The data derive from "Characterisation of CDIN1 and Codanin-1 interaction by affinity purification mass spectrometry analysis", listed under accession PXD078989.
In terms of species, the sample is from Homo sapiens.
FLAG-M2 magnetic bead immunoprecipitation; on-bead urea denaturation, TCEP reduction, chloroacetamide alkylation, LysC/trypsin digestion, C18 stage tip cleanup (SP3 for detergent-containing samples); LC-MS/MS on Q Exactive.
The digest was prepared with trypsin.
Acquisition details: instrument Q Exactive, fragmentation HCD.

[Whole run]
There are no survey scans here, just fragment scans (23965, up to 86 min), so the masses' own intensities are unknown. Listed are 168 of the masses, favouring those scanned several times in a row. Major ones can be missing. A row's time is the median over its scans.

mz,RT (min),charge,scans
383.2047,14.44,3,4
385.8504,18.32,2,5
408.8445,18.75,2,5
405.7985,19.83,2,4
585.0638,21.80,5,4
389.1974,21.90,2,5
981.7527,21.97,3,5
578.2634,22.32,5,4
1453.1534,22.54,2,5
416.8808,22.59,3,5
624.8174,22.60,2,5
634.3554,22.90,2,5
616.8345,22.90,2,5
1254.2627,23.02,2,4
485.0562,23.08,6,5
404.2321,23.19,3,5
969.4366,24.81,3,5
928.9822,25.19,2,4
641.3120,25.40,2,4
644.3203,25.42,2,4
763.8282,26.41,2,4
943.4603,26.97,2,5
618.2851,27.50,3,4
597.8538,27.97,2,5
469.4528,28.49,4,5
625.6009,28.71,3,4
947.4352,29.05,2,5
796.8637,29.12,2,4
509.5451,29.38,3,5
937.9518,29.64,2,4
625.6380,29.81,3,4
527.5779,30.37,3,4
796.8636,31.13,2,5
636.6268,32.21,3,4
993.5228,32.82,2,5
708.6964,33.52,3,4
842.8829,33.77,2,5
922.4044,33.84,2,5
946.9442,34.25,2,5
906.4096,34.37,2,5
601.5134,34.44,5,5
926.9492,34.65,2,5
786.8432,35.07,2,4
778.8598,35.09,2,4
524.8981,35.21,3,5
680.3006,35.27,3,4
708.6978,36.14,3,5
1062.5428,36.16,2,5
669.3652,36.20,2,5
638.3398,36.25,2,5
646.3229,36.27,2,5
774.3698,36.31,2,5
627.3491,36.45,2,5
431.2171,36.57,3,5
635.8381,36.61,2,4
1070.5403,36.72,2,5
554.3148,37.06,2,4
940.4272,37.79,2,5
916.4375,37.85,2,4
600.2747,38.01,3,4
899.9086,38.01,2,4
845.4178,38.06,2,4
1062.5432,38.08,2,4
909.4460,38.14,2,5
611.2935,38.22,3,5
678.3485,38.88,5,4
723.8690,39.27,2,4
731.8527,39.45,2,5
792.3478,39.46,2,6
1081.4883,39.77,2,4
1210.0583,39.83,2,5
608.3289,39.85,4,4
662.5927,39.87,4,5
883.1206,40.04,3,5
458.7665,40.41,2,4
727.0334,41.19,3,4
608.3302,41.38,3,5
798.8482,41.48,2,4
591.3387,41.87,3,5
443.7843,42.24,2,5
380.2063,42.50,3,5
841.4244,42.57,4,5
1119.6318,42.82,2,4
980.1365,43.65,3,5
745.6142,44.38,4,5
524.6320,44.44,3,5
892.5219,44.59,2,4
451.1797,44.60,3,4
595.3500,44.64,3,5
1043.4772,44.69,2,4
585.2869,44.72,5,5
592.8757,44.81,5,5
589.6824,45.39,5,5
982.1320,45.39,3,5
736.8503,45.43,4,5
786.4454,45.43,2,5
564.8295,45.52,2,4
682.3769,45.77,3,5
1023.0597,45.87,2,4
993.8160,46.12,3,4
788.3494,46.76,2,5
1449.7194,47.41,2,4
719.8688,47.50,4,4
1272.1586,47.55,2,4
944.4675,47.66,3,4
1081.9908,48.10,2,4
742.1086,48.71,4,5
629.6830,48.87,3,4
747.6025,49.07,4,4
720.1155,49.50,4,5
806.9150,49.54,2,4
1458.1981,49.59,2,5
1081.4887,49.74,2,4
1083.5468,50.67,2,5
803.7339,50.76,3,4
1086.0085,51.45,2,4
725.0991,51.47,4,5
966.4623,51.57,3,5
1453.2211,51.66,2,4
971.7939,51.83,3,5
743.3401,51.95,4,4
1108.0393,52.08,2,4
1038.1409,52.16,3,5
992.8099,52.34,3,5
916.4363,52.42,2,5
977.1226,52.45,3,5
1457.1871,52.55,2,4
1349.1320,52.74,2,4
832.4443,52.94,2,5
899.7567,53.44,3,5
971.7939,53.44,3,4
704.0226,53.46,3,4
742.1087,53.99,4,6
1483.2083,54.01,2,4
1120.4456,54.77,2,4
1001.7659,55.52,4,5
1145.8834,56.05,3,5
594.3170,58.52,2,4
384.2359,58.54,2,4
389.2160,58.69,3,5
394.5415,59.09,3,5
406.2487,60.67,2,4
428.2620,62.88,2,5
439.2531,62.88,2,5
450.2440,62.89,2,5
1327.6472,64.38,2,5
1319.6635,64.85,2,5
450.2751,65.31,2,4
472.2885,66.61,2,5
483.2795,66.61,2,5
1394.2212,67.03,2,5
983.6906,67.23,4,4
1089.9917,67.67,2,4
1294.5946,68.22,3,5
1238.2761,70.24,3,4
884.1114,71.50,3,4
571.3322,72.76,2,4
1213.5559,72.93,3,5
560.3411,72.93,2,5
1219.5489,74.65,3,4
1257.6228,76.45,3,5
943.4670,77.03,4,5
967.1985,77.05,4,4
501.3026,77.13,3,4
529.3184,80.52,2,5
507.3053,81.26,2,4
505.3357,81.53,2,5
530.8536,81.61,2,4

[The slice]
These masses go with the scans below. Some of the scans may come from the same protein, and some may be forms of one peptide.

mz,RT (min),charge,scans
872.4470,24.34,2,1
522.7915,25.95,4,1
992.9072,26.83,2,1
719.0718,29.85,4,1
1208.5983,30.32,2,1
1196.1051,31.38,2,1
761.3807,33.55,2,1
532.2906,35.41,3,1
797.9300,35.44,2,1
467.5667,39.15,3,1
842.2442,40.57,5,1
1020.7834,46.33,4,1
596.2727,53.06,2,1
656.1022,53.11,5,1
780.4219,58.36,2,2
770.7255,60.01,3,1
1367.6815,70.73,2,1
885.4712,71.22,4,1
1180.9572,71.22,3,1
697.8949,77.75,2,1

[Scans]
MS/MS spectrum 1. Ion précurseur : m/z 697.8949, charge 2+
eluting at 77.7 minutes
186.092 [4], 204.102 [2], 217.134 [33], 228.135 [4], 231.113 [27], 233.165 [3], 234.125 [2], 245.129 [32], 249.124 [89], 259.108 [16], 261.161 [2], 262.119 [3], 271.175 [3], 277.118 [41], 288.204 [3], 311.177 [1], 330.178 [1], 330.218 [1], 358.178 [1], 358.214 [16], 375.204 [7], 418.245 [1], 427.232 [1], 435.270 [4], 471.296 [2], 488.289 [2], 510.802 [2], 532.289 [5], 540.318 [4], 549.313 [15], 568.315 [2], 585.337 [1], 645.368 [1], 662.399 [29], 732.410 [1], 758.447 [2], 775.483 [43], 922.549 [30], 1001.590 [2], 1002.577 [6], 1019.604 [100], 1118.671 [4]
Peak identities: 288.204 y2 +LR; 435.270 y3 +F; 549.313 y4 +N; 662.399 y5 +L; 775.483 y6 +L; 922.549 y7 +F; 1019.604 y8 +P; 1118.671 y9 +V; 277.118 b2 +EF; 271.175 y2-NH3; 418.245 y3-NH3; 532.289 y4-NH3; 645.368 y5-NH3; 758.447 y6-NH3; 1002.577 y8-NH3; 259.108 b2-H2O; 358.178 b3-H2O; 249.124 a2; 217.134 internal PF-CO; 228.135 internal LN; 233.165 internal FL-CO; 234.125 internal NF-CO; 245.129 internal PF; 261.161 internal FL; 262.119 internal NF; 358.214 internal PFL; 375.204 internal LNF; 471.296 internal PFLL; 488.289 internal FLLN; 585.337 internal PFLLN; 732.410 internal PFLLNF
First choice: EFVPFLLNFLR [very strong]

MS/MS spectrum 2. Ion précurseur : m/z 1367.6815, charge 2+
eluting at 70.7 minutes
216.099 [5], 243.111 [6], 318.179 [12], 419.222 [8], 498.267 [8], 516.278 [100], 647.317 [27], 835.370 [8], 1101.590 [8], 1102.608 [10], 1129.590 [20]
Peak identities: 318.179 y4; 419.222 y5 +T; 516.278 y6 +P; 647.317 y7 +M; 216.099 b2 +TN; 498.267 y6-H2O; 243.111 internal NQ
First choice: TNQLEAINAALLGEDC(cam)FILMPTGGGK as its M+1 isotope [weak]; else TNQLEAIN(deam)AALLGEDC(cam)FILMPTGGGK [very weak]
Deamidation and a 13C precursor both add about 1 Da.

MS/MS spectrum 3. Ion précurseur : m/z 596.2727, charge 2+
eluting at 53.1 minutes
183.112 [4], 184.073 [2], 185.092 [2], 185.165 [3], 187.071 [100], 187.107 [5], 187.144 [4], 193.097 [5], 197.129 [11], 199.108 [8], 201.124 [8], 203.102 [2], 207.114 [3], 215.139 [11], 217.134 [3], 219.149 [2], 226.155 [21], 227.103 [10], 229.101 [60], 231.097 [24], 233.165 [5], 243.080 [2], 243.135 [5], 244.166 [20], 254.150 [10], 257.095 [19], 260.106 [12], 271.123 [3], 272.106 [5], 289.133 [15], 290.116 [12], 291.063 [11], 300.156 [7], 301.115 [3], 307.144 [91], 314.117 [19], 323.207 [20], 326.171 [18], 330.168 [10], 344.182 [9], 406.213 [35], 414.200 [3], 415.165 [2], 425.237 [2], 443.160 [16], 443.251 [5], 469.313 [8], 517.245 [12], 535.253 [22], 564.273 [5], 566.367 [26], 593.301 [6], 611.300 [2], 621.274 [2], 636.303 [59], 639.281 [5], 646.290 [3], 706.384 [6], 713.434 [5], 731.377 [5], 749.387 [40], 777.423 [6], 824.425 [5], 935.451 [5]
Peak identities: 307.144 y2 +C(cam)K; 406.213 y3 +V; 535.253 y4 +E; 636.303 y5 +T; 749.387 y6 +L; 935.451 y8 +GE; 257.095 b2 +C(pyrocam)L; 314.117 b3 +G; 443.160 b4 +E; 289.133 y2-H2O; 290.116 y2-NH3; 517.245 y4-H2O; 731.377 y6-H2O; 639.281 b6-H2O; 229.101 a2; 415.165 a4; 187.071 internal GE; 187.144 internal LT-CO; 197.129 internal LT-H2O; 203.102 internal TE-CO; 215.139 internal LT; 231.097 internal TE; 243.135 internal EL; 260.106 internal VC(cam); 300.156 internal LGE; 326.171 internal ELT-H2O; 330.168 internal TEV; 344.182 internal ELT; 443.251 internal LTEV
First choice: C(pyrocam)LGELTEVC(cam)K [moderate]

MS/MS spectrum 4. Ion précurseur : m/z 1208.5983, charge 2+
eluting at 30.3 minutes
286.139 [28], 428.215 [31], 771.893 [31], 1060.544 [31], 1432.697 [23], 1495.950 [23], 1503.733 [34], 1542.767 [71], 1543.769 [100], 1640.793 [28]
Peak identities: 1060.544 y9; 1432.697 y13; 1503.733 y14 +A; 1640.793 y15 +H; 286.139 b3 +DGL; 428.215 b5 +AA
First choice: DGLAALAYHAGLSDSARDEVQQK as its M+1 isotope [strong]

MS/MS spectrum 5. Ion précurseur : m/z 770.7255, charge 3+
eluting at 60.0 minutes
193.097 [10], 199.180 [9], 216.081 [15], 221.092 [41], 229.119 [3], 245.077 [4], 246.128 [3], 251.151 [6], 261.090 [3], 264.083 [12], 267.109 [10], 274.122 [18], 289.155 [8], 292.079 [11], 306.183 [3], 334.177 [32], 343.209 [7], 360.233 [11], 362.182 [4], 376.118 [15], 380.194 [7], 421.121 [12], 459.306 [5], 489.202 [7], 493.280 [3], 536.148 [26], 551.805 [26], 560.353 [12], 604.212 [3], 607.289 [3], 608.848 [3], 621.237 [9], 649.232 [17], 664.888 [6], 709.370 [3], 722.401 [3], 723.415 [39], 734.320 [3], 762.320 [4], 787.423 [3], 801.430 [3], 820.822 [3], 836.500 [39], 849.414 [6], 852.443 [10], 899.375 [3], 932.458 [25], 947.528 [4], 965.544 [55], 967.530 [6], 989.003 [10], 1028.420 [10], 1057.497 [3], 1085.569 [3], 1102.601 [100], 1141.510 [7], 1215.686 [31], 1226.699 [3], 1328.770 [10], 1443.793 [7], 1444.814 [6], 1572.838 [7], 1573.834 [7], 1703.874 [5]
Peak identities: 360.233 y3 +GKR; 459.306 y4 +V; 560.353 y5 +T; 723.415 y6 +Y; 836.500 y7 +I; 965.544 y8 +E; 1102.601 y9 +H; 551.805 y9++; 1215.686 y10 +I; 1328.770 y11 +L; 664.888 y11++; 1443.793 y12 +D; 722.401 y12++; 1572.838 y13 +E; 1703.874 y14 +M; 852.443 y14++; 932.458 y15++ +C(cam); 989.003 y16++ +I; 221.092 b2 +YG; 334.177 b3 +I; 607.289 b5 +IC(cam); 343.209 y3-NH3; 947.528 y8-H2O; 1085.569 y9-NH3; 193.097 a2; 306.183 a3; 229.119 internal DL; 245.077 internal ED; 246.128 internal IC(cam)-CO; 251.151 internal IH; 261.090 internal ME; 264.083 internal C(cam)M-CO; 267.109 internal HE; 274.122 internal IC(cam); 292.079 internal C(cam)M; 362.182 internal IHE-H2O; 376.118 internal MED; 380.194 internal IHE; 421.121 internal C(cam)ME; 489.202 internal MEDL; 493.280 internal LIHE; 536.148 internal C(cam)MED; 1573.834 y13 13C
First choice: YGIIC(cam)MEDLIHEIYTVGKR [very strong]

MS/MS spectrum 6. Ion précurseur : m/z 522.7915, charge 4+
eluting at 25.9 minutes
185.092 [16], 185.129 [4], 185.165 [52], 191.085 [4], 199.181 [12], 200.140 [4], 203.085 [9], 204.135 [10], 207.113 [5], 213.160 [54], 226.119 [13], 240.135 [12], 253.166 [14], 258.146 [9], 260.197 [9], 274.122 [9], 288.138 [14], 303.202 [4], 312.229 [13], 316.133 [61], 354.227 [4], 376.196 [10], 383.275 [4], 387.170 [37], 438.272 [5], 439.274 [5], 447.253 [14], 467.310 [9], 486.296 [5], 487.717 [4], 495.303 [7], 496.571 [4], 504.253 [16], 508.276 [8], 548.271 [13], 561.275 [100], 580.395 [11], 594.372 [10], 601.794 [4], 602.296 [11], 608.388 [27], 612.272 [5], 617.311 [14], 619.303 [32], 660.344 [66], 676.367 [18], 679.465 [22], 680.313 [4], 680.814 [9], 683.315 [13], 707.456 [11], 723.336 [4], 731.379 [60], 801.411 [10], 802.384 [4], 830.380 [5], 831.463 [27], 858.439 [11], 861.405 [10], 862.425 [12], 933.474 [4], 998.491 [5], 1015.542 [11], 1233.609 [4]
Peak identities: 260.197 y2 +LK; 1015.542 y8; 508.276 y8++; 1233.609 y10 +SM; 617.311 y10++; 383.275 b3 +ILR; 608.388 b5 +PQ; 707.456 b6 +V; 354.227 b6++; 731.379 y12-H2O++; 199.181 a2; 580.395 a5; 679.465 a6
First choice: ILRPQVFSMSFNRHNLK as its M+1 isotope [moderate]

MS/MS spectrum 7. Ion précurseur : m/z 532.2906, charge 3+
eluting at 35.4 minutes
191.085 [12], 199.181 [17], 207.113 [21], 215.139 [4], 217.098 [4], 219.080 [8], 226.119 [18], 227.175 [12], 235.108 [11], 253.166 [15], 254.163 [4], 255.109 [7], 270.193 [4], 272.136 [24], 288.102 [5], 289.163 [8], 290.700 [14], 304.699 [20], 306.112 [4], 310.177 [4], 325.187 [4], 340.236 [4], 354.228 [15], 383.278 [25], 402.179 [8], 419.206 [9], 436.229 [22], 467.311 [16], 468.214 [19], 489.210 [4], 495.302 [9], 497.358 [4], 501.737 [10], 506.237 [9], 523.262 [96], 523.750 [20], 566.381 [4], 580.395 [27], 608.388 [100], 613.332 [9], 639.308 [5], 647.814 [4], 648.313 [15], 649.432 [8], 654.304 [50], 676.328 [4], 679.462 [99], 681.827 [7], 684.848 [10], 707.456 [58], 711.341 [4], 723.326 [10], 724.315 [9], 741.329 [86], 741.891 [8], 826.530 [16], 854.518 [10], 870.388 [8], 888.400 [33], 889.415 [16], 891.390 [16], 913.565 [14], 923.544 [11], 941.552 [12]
Peak identities: 289.163 y2 +NR; 436.229 y3 +F; 523.262 y4 +S; 654.304 y5 +M; 741.329 y6 +S; 888.400 y7 +F; 684.848 y11++; 227.175 b2 +IL; 383.278 b3 +R; 608.388 b5 +PQ; 304.699 b5++; 707.456 b6 +V; 354.228 b6++; 854.518 b7 +F; 941.552 b8 +S; 272.136 y2-NH3; 419.206 y3-NH3; 506.237 y4-NH3; 723.326 y6-H2O; 724.315 y6-NH3; 870.388 y7-H2O; 676.328 y11-NH3++; 923.544 b8-H2O; 199.181 a2; 580.395 a5; 679.462 a6; 826.530 a7; 913.565 a8; 191.085 internal SM-CO; 207.113 internal FS-CO; 217.098 internal FS-H2O; 219.080 internal SM; 226.119 internal PQ; 235.108 internal FS; 254.163 internal RP; 270.193 internal LR; 288.102 internal SMS-H2O; 306.112 internal SMS; 325.187 internal PQV; 495.302 internal LRPQ
First choice: ILRPQVFSMSFNR [very strong]

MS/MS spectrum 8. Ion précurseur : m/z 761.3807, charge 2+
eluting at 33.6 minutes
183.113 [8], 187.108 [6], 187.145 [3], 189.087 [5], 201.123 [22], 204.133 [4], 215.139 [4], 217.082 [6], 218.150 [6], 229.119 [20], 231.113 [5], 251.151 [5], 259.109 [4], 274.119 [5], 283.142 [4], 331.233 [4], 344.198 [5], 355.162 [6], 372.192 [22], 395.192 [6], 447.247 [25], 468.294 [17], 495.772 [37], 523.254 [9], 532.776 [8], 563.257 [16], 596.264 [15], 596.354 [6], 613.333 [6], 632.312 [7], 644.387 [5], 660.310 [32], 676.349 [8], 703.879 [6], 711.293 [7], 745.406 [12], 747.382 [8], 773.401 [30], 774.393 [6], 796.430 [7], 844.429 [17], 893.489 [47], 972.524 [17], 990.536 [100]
Peak identities: 218.150 y2 +AK; 331.233 y3 +L; 468.294 y4 +H; 596.354 y5 +Q; 796.430 y7 +AE; 893.489 y8 +P; 447.247 y8++; 990.536 y9 +P; 495.772 y9++; 259.109 b2 +(pyro)-QF; 372.192 b3 +L; 596.264 b10++; 201.123 y2-NH3; 972.524 y9-H2O; 355.162 b3-NH3; 231.113 a2; 344.198 a3; 251.151 internal HL; 395.192 internal PPAE; 523.254 internal PPAEQ; 563.257 internal PAEQH; 660.310 internal PPAEQH
First choice: (pyro)-QFLC(cam)PPAEQHLAK [very strong]

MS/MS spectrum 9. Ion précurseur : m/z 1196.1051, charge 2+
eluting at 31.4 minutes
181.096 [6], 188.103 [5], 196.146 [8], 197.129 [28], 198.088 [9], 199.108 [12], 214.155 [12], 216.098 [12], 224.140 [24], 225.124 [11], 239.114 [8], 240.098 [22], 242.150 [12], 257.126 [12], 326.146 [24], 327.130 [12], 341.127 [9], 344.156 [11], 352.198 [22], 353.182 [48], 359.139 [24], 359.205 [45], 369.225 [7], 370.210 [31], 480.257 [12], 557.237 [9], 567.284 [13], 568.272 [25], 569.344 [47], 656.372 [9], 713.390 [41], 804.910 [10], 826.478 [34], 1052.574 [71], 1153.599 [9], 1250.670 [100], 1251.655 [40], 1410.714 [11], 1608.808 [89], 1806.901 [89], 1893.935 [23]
Peak identities: 359.205 y3 +PSR; 569.344 y5 +PL; 656.372 y6 +S; 713.390 y7 +G; 826.478 y8 +L; 1052.574 y10 +PE; 1250.670 y12 +PT; 1410.714 y13 +C(cam); 1608.808 y15 +PT; 804.910 y15++; 1806.901 y17 +PT; 1893.935 y18 +S; 242.150 b2 +QL; 370.210 b3 +Q; 224.140 b2-H2O; 225.124 b2-NH3; 352.198 b3-H2O; 353.182 b3-NH3; 480.257 b4-H2O; 567.284 b5-H2O; 568.272 b5-NH3; 214.155 a2; 181.096 internal PT-H2O; 188.103 internal QS-CO; 198.088 internal QS-H2O; 199.108 internal PT; 216.098 internal QS; 257.126 internal QQ; 326.146 internal QQS-H2O; 341.127 internal PTC(cam)-H2O; 344.156 internal QQS; 359.139 internal PTC(cam); 557.237 internal PTPTC(cam)
First choice: QLQQSPTPTC(cam)PTPELGSPLPSR [very strong]

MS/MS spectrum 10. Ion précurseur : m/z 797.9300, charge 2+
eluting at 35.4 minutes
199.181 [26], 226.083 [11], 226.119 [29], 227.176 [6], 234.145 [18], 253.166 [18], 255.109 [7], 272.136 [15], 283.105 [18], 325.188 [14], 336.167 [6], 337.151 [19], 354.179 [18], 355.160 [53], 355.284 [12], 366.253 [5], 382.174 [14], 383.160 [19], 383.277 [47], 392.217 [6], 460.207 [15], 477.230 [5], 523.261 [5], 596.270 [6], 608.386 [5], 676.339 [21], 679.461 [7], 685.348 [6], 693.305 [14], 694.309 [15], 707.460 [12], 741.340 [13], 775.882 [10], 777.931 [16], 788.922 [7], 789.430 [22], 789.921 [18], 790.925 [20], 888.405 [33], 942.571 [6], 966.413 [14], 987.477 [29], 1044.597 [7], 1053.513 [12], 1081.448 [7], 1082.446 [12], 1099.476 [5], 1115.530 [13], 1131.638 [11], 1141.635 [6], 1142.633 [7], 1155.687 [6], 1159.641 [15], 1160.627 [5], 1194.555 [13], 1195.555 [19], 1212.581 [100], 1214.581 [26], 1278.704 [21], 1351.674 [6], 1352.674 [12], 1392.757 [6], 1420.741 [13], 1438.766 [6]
Same neutral mass as scan 7, in a different charge state and at about the same time. Recurring here: scan 7's b2, b3, b5, b6, y4, y6 and y7.
Peak identities: 523.261 y4; 741.340 y6 +SM; 888.405 y7 +F; 987.477 y8 +V; 1115.530 y9 +Q; 1212.581 y10 +P; 227.176 b2 +IL; 383.277 b3 +R; 608.386 b5 +PQ; 707.460 b6 +V; 1159.641 b10; 1420.741 b12 +FN; 272.136 y2-NH3; 1194.555 y10-H2O; 1195.555 y10-NH3; 1351.674 y11-NH3; 676.339 y11-NH3++; 366.253 b3-NH3; 1141.635 b10-H2O; 199.181 a2; 355.284 a3; 679.461 a6; 1131.638 a10; 1392.757 a12; 788.922 precursor-H2O++; 789.430 precursor-NH3++; 226.119 internal PQ; 325.188 internal PQV; 1142.633 b10-H2O 13C
First choice: ILRPQVFSMSFNR [very strong]

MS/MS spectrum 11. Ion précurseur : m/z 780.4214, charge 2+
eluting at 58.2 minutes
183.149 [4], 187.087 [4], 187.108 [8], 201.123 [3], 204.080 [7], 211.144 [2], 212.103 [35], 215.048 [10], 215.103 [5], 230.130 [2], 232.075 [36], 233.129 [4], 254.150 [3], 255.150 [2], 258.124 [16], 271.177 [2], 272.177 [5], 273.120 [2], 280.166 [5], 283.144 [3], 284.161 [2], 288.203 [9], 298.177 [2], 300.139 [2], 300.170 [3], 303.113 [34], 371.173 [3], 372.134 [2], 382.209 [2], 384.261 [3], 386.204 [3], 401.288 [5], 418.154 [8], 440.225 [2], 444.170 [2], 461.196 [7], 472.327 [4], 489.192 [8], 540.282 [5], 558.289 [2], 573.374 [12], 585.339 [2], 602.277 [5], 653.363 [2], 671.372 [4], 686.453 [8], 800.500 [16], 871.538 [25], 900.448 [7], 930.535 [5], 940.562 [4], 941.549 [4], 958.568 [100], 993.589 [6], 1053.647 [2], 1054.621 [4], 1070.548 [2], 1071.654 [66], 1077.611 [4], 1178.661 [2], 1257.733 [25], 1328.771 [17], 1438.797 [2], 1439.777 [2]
Peak identities: 288.203 y2 +IR; 401.288 y3 +L; 472.327 y4 +A; 573.374 y5 +T; 686.453 y6 +I; 800.500 y7 +N; 871.538 y8 +A; 958.568 y9 +S; 1071.654 y10 +L; 1257.733 y11 +W; 1328.771 y12 +A; 232.075 b2 +AC(cam); 303.113 b3 +A; 489.192 b4 +W; 602.277 b5 +L; 271.177 y2-NH3; 384.261 y3-NH3; 940.562 y9-H2O; 941.549 y9-NH3; 1053.647 y10-H2O; 1054.621 y10-NH3; 204.080 a2; 461.196 a4; 201.123 internal LS; 230.130 internal AW-CO; 258.124 internal AW; 272.177 internal WL-CO; 273.120 internal SAN; 300.170 internal WL; 386.204 internal LSAN; 418.154 internal C(cam)AW
First choice: AC(cam)AWLSANITALIR [very strong]

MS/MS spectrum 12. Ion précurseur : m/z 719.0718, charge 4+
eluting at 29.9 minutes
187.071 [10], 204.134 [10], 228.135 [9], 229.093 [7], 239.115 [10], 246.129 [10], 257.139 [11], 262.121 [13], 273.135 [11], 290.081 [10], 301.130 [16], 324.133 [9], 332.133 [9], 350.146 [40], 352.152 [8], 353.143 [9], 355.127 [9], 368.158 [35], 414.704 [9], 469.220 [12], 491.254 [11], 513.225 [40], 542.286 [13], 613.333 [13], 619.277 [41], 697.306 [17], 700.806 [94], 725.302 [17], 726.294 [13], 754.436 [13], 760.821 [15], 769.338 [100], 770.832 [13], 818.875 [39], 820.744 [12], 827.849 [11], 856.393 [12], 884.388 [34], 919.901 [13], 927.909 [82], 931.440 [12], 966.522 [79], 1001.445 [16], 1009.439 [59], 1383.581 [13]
Peak identities: 491.254 y3 +C(cam)RR; 246.129 y3++; 700.806 y10++; 769.338 y11++ +H; 513.225 y11+++; 884.388 y13++ +MV; 927.909 y14++ +S; 1009.439 y15++ +Y; 368.158 b3 +ETH; 856.393 b7; 619.277 b10++ +YSM; 818.875 b13++ +VHY; 931.440 y7-NH3; 1383.581 y10-NH3; 760.821 y11-NH3++; 350.146 b3-H2O; 725.302 b6-H2O; 726.294 b6-NH3; 1001.445 b8-H2O; 228.135 internal NL; 229.093 internal NN; 239.115 internal TH; 262.121 internal FN; 273.135 internal HY-CO; 290.081 internal C(cam)E; 301.130 internal HY
First choice: ETHFNNLYSMVHYC(cam)ENITEC(cam)RR [strong]

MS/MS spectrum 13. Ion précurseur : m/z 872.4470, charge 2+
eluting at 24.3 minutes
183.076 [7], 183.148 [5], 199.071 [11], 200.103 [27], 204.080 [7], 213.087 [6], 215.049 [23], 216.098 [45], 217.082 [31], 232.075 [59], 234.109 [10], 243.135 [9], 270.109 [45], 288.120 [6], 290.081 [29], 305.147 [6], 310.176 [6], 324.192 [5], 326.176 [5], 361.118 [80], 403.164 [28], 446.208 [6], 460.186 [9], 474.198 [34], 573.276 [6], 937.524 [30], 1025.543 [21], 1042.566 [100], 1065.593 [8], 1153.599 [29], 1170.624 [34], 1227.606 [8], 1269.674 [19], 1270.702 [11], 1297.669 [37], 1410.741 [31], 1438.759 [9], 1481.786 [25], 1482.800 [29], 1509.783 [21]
Peak identities: 234.109 y2 +QS; 305.147 y3 +A; 1042.566 y10; 1170.624 y11 +Q; 1269.674 y12 +V; 232.075 b2 +AC(cam); 361.118 b3 +E; 474.198 b4 +L; 573.276 b5 +V; 1438.759 b13; 1509.783 b14 +A; 216.098 y2-H2O; 217.082 y2-NH3; 288.120 y3-NH3; 1025.543 y10-NH3; 1153.599 y11-NH3; 204.080 a2; 446.208 a4; 1481.786 a14; 200.103 internal AQ; 243.135 internal EL; 290.081 internal C(cam)E; 403.164 internal C(cam)EL; 1482.800 a14 13C
First choice: AC(cam)ELVQPNRGTVLAQS as its M+1 isotope [strong]

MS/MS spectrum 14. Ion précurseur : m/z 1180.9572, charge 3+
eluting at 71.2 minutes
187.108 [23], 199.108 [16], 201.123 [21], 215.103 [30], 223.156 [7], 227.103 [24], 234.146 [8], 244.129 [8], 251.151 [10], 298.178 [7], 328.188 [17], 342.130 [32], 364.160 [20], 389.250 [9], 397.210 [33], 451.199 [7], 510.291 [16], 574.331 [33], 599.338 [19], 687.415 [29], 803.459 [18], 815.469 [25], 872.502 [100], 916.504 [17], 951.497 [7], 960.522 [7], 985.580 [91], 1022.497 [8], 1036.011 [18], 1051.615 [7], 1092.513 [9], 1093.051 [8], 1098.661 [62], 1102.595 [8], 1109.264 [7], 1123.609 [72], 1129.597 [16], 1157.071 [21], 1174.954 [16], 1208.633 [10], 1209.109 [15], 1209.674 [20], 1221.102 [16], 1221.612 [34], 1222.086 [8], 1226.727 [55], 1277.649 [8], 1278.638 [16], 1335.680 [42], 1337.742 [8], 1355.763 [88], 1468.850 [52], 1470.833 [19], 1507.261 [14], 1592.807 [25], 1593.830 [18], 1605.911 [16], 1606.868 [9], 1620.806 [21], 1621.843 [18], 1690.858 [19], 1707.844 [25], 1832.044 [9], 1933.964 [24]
Peak identities: 389.250 y3 +TLR; 574.331 y5 +GQ; 687.415 y6 +L; 815.469 y7 +Q; 872.502 y8 +G; 985.580 y9 +L; 1098.661 y10 +L; 1226.727 y11 +Q; 1355.763 y12 +E; 1468.850 y13 +L; 1605.911 y14 +H; 803.459 y14++; 916.504 y16++ +PE; 1102.595 y20++; 1208.633 y22++ +PD; 215.103 b2 +DV; 328.188 b3 +L; 599.338 b6 +SLA; 1123.609 b11; 1335.680 b13 +PD; 1620.806 b16 +EGV; 1707.844 b17 +S; 1933.964 b19 +PE; 1036.011 b20++ +H; 1157.071 b22++ +LE; 1221.102 b23++ +Q; 1277.649 b24++ +L; 1337.742 y12-H2O; 951.497 y17-NH3++; 397.210 b4-H2O; 510.291 b5-H2O; 1690.858 b17-NH3; 187.108 a2; 199.108 internal PE-CO; 201.123 internal LS; 223.156 internal HL-CO; 227.103 internal PE; 244.129 internal GVS; 251.151 internal HL; 342.130 internal PDE; 364.160 internal PEH; 1221.612 b23++ 13C
First choice: DVLSLAVGPRDPDEGVSPEHLEQLLGQLGQTLR as its M+2 isotope [very strong]

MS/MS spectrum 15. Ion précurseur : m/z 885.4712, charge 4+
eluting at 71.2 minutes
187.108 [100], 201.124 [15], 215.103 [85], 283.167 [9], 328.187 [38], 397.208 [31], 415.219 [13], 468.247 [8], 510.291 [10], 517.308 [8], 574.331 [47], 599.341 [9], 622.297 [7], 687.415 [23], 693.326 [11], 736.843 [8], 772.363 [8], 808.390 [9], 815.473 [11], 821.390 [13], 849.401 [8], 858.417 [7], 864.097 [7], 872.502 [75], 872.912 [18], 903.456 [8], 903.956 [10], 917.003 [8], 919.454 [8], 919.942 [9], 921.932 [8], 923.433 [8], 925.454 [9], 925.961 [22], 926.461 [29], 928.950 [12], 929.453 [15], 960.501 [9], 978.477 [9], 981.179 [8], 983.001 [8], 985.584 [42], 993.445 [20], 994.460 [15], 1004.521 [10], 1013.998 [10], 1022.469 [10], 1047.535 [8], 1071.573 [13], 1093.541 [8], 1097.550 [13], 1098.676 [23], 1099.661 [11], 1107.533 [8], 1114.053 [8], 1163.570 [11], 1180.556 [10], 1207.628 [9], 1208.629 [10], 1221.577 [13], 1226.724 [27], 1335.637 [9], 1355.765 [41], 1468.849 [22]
Peak identities: 517.308 y4; 574.331 y5 +G; 687.415 y6 +L; 815.473 y7 +Q; 872.502 y8 +G; 985.584 y9 +L; 1226.724 y11 +QL; 1355.765 y12 +E; 1468.849 y13 +L; 1208.629 y22++; 1004.521 y28+++; 215.103 b2 +DV; 328.187 b3 +L; 415.219 b4 +S; 599.341 b6 +LA; 397.208 b4-H2O; 510.291 b5-H2O; 187.108 a2; 201.124 internal LS
First choice: DVLSLAVGPRDPDEGVSPEHLEQLLGQLGQTLR [very strong]

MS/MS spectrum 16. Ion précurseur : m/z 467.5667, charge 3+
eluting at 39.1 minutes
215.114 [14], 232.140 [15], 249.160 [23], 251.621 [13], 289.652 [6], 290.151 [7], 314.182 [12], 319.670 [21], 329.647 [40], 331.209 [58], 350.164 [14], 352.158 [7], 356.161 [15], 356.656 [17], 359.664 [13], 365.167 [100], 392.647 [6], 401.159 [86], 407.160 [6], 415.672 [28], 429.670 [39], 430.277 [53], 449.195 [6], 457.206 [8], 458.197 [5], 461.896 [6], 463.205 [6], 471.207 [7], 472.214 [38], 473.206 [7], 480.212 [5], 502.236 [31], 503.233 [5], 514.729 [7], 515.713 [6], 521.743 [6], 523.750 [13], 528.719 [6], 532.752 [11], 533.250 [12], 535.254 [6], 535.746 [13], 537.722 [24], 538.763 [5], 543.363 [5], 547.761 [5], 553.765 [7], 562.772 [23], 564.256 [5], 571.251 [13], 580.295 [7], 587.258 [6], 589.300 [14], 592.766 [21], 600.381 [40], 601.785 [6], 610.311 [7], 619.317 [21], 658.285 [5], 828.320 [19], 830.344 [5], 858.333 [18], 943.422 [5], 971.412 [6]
Peak identities: 232.140 y2 +GR; 331.209 y3 +V; 430.277 y4 +V; 543.363 y5 +L; 600.381 y6 +G; 562.772 y11++; 619.317 y12++ +L; 858.333 b8; 971.412 b9 +L; 215.114 y2-NH3; 314.182 y3-NH3; 553.765 y11-H2O++; 610.311 y12-H2O++; 249.160 a2; 943.422 a9; 461.896 precursor-NH3+++
First choice: YLGINSDGLVVGR with a calcium ion in place of two protons (+37.947 Da) (unlocalised) [strong]

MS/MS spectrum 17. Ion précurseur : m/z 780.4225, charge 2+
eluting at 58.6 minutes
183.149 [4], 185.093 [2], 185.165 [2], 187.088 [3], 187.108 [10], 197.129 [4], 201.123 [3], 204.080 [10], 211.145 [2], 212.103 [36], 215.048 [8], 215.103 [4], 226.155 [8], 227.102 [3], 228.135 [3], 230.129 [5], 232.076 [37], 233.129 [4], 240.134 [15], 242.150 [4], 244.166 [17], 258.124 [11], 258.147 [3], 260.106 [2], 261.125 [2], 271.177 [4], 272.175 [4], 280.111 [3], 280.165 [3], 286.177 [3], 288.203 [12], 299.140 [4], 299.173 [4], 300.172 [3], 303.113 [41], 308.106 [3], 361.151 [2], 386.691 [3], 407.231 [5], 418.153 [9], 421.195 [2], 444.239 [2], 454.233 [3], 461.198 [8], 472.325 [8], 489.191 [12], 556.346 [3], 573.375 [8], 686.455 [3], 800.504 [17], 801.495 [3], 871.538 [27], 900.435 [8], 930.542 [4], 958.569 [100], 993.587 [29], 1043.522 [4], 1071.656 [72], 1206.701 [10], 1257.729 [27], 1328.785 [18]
Same precursor as scan 11 and at about the same time. The peaks in common include scan 11's y5, y6, y7, y8, y9, y10, y11 and y12.
Peak identities: 288.203 y2 +IR; 472.325 y4 +AL; 573.375 y5 +T; 686.455 y6 +I; 800.504 y7 +N; 871.538 y8 +A; 958.569 y9 +S; 1071.656 y10 +L; 1257.729 y11 +W; 1328.785 y12 +A; 232.076 b2 +AC(cam); 303.113 b3 +A; 489.191 b4 +W; 271.177 y2-NH3; 556.346 y5-NH3; 204.080 a2; 461.198 a4; 201.123 internal LS; 228.135 internal NI; 230.129 internal AW-CO; 258.124 internal AW; 272.175 internal WL-CO; 286.177 internal ITA; 299.173 internal ANI; 300.172 internal WL; 418.153 internal C(cam)AW
First choice: AC(cam)AWLSANITALIR [very strong]

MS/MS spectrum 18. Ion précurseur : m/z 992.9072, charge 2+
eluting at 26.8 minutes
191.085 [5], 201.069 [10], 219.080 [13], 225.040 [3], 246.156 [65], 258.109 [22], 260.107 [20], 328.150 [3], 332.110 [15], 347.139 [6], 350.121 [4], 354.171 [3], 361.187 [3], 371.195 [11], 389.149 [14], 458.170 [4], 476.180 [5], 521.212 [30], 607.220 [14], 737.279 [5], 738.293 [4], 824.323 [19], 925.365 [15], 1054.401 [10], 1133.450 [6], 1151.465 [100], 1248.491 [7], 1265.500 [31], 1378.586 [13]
Peak identities: 246.156 y2 +AR; 361.187 y3 +D; 521.212 y4 +C(cam); 737.279 y6 +TD; 824.323 y7 +S; 925.365 y8 +T; 1054.401 y9 +E; 1151.465 y10 +P; 1265.500 y11 +N; 1378.586 y12 +L; 219.080 b2 +MS; 350.121 b3 +M; 607.220 b5 +QE; 1133.450 y10-H2O; 1248.491 y11-NH3; 201.069 b2-H2O; 332.110 b3-H2O; 191.085 a2; 258.109 internal QE; 260.107 internal MQ; 328.150 internal PET; 347.139 internal SMQ; 371.195 internal QEL; 389.149 internal MQE; 476.180 internal SMQE
First choice: MSMQELNPETSTDC(cam)DAR [very strong]

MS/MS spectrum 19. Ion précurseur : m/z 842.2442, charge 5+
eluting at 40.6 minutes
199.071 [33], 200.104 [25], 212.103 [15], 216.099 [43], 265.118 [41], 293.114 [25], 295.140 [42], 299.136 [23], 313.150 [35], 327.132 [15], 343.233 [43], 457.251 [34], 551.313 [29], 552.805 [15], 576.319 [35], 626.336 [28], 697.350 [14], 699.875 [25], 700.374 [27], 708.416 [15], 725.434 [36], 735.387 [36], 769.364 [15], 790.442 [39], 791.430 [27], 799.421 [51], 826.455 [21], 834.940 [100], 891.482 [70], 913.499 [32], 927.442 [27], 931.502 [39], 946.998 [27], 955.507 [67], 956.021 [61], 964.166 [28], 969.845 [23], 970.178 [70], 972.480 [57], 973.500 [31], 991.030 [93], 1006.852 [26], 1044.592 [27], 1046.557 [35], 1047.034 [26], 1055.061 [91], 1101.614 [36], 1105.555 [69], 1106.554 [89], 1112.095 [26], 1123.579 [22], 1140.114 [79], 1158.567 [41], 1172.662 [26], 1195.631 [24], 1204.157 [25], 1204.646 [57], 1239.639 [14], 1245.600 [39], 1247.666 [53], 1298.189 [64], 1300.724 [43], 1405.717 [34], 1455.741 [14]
Peak identities: 725.434 y6; 552.805 y9++ +HNQ; 626.336 y10++ +F; 699.875 y11++ +F; 735.387 y12++ +A; 799.421 y13++ +Q; 834.940 y14++ +A; 891.482 y15++ +L; 955.507 y16++ +Q; 991.030 y17++ +A; 1055.061 y18++ +Q; 1140.114 y20++ +GL; 1204.157 y21++ +Q; 1247.666 y22++ +S; 1298.189 y23++ +T; 1405.717 y25++ +SQ; 969.845 y26+++ +P; 343.233 b3 +KIT; 931.502 b9; 1044.592 b10 +L; 1101.614 b11 +G; 551.313 b11++; 1172.662 b12 +A; 1300.724 b13 +Q; 708.416 y6-NH3; 946.998 y16-NH3++; 1046.557 y18-NH3++; 1195.631 y21-NH3++; 826.455 b8-H2O; 913.499 b9-H2O; 457.251 b9-H2O++; 1105.555 b22-NH3++; 1204.646 b24-H2O++; 200.104 internal AQ; 216.099 internal SQ; 295.140 internal QPS-H2O; 313.150 internal QPS; 700.374 y11++ 13C; 970.178 y26+++ 13C
First choice: KITPTTTTSLGAQPSQTSQGLQAQLAQAFFHNQPPSLRR [very strong]

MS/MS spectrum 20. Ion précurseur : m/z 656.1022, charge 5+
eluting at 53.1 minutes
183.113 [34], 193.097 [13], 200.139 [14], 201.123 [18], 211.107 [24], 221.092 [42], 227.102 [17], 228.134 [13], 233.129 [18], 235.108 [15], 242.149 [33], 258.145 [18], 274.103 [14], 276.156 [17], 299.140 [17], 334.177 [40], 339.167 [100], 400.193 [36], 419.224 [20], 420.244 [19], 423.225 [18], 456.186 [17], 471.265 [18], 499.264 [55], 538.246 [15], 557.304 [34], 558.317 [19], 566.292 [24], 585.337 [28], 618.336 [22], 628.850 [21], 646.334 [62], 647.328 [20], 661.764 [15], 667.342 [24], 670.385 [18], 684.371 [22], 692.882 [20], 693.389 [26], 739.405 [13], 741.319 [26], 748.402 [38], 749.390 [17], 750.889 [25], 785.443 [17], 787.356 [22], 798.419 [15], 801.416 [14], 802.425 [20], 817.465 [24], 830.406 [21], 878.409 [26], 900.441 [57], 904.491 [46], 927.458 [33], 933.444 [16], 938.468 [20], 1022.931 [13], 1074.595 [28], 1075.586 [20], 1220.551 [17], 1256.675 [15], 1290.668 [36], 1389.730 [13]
Peak identities: 276.156 y2 +EK; 423.225 y3 +F; 538.246 y4 +D; 878.409 y7 +PGW; 400.193 b3 +QRD; 499.264 b4 +V; 646.334 b5 +F; 933.444 b14++; 258.145 y2-H2O; 471.265 a4; 618.336 a5
First choice: QRDVFYEVLREWEDHHEEPGWDFEK as its M+1 isotope [strong]

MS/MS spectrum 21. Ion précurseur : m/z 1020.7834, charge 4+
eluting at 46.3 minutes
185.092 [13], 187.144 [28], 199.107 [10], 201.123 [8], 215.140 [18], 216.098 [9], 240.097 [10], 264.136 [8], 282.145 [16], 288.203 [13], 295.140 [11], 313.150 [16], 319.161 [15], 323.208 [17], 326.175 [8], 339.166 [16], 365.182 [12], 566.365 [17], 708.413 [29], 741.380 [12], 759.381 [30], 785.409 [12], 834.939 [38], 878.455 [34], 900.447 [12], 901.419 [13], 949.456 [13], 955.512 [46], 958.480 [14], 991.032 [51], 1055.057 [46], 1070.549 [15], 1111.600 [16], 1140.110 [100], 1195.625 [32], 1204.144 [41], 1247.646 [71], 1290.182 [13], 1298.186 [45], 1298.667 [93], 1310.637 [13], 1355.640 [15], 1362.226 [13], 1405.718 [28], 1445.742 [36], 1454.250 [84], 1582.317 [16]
Peak identities: 834.939 y14++; 955.512 y16++ +QL; 991.032 y17++ +A; 1055.057 y18++ +Q; 1111.600 y19++ +L; 1140.110 y20++ +G; 1204.144 y21++ +Q; 1247.646 y22++ +S; 1298.186 y23++ +T; 1362.226 y24++ +Q; 1405.718 y25++ +S; 1454.250 y26++ +P; 1582.317 y29++ +GAQ; 215.140 b2 +IT; 708.413 y6-NH3; 1195.625 y21-NH3++; 1445.742 y26-NH3++; 785.409 b8-H2O; 187.144 a2; 185.092 internal PS; 199.107 internal TP; 201.123 internal SL; 216.098 internal SQ; 264.136 internal PPS-H2O; 282.145 internal PPS; 295.140 internal QPS-H2O; 313.150 internal QPS
First choice: ITPTTTTSLGAQPSQTSQGLQAQLAQAFFHNQPPSLRR as its M+1 isotope [strong]

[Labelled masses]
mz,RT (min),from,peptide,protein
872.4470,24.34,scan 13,AC(cam)ELVQPNRGTVLAQS as its M+1 isotope,CDAN1
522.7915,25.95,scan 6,ILRPQVFSMSFNRHNLK as its M+1 isotope (uncertain),"BLM, if the peptide is right"
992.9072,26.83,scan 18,MSMQELNPETSTDC(cam)DAR,BLM
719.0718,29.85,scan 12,ETHFNNLYSMVHYC(cam)ENITEC(cam)RR,BLM
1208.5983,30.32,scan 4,DGLAALAYHAGLSDSARDEVQQK as its M+1 isotope,BLM
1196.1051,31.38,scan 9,QLQQSPTPTC(cam)PTPELGSPLPSR,CDAN1
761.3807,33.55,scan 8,(pyro)-QFLC(cam)PPAEQHLAK,CDAN1
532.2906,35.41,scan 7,ILRPQVFSMSFNR,BLM
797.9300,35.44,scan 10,ILRPQVFSMSFNR,BLM
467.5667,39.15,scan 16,YLGINSDGLVVGR + a calcium ion in place of two protons (+37.947 Da) (site open),FRG1
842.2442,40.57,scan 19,KITPTTTTSLGAQPSQTSQGLQAQLAQAFFHNQPPSLRR,CDAN1
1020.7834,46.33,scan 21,ITPTTTTSLGAQPSQTSQGLQAQLAQAFFHNQPPSLRR as its M+1 isotope,CDAN1
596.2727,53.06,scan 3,C(pyrocam)LGELTEVC(cam)K (uncertain),"BLM, if the peptide is right"
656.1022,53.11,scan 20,QRDVFYEVLREWEDHHEEPGWDFEK as its M+1 isotope,CDAN1
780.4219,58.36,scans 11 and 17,AC(cam)AWLSANITALIR,CDAN1
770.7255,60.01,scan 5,YGIIC(cam)MEDLIHEIYTVGKR,RPL7
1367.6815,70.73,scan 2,TNQLEAINAALLGEDC(cam)FILMPTGGGK as its M+1 isotope (only a guess),"BLM, if the peptide is right"
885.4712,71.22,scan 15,DVLSLAVGPRDPDEGVSPEHLEQLLGQLGQTLR,CDAN1
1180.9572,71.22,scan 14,DVLSLAVGPRDPDEGVSPEHLEQLLGQLGQTLR as its M+2 isotope,CDAN1
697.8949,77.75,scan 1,EFVPFLLNFLR,CDAN1

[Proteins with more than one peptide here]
- Scans 1, 8, 9, 11, 13, 14, 15, 17, 19, 20 and 21: 9 peptides of Codanin-1 (CDAN1, Q8IWY9). These scans cover residues 48-58, 261-282, 455-479, 826-864, 973-986, 1033-1065, 1068-1080 and 1212-1227 of its 1227 residues.
- Scans 4, 7, 10, 12 and 18: 4 peptides of RecQ-like DNA helicase BLM (BLM, P54132). These scans cover residues 348-364, 847-859, 911-933 and 1017-1038 of its 1417 residues. Scans 2, 3 and 6 may belong here too.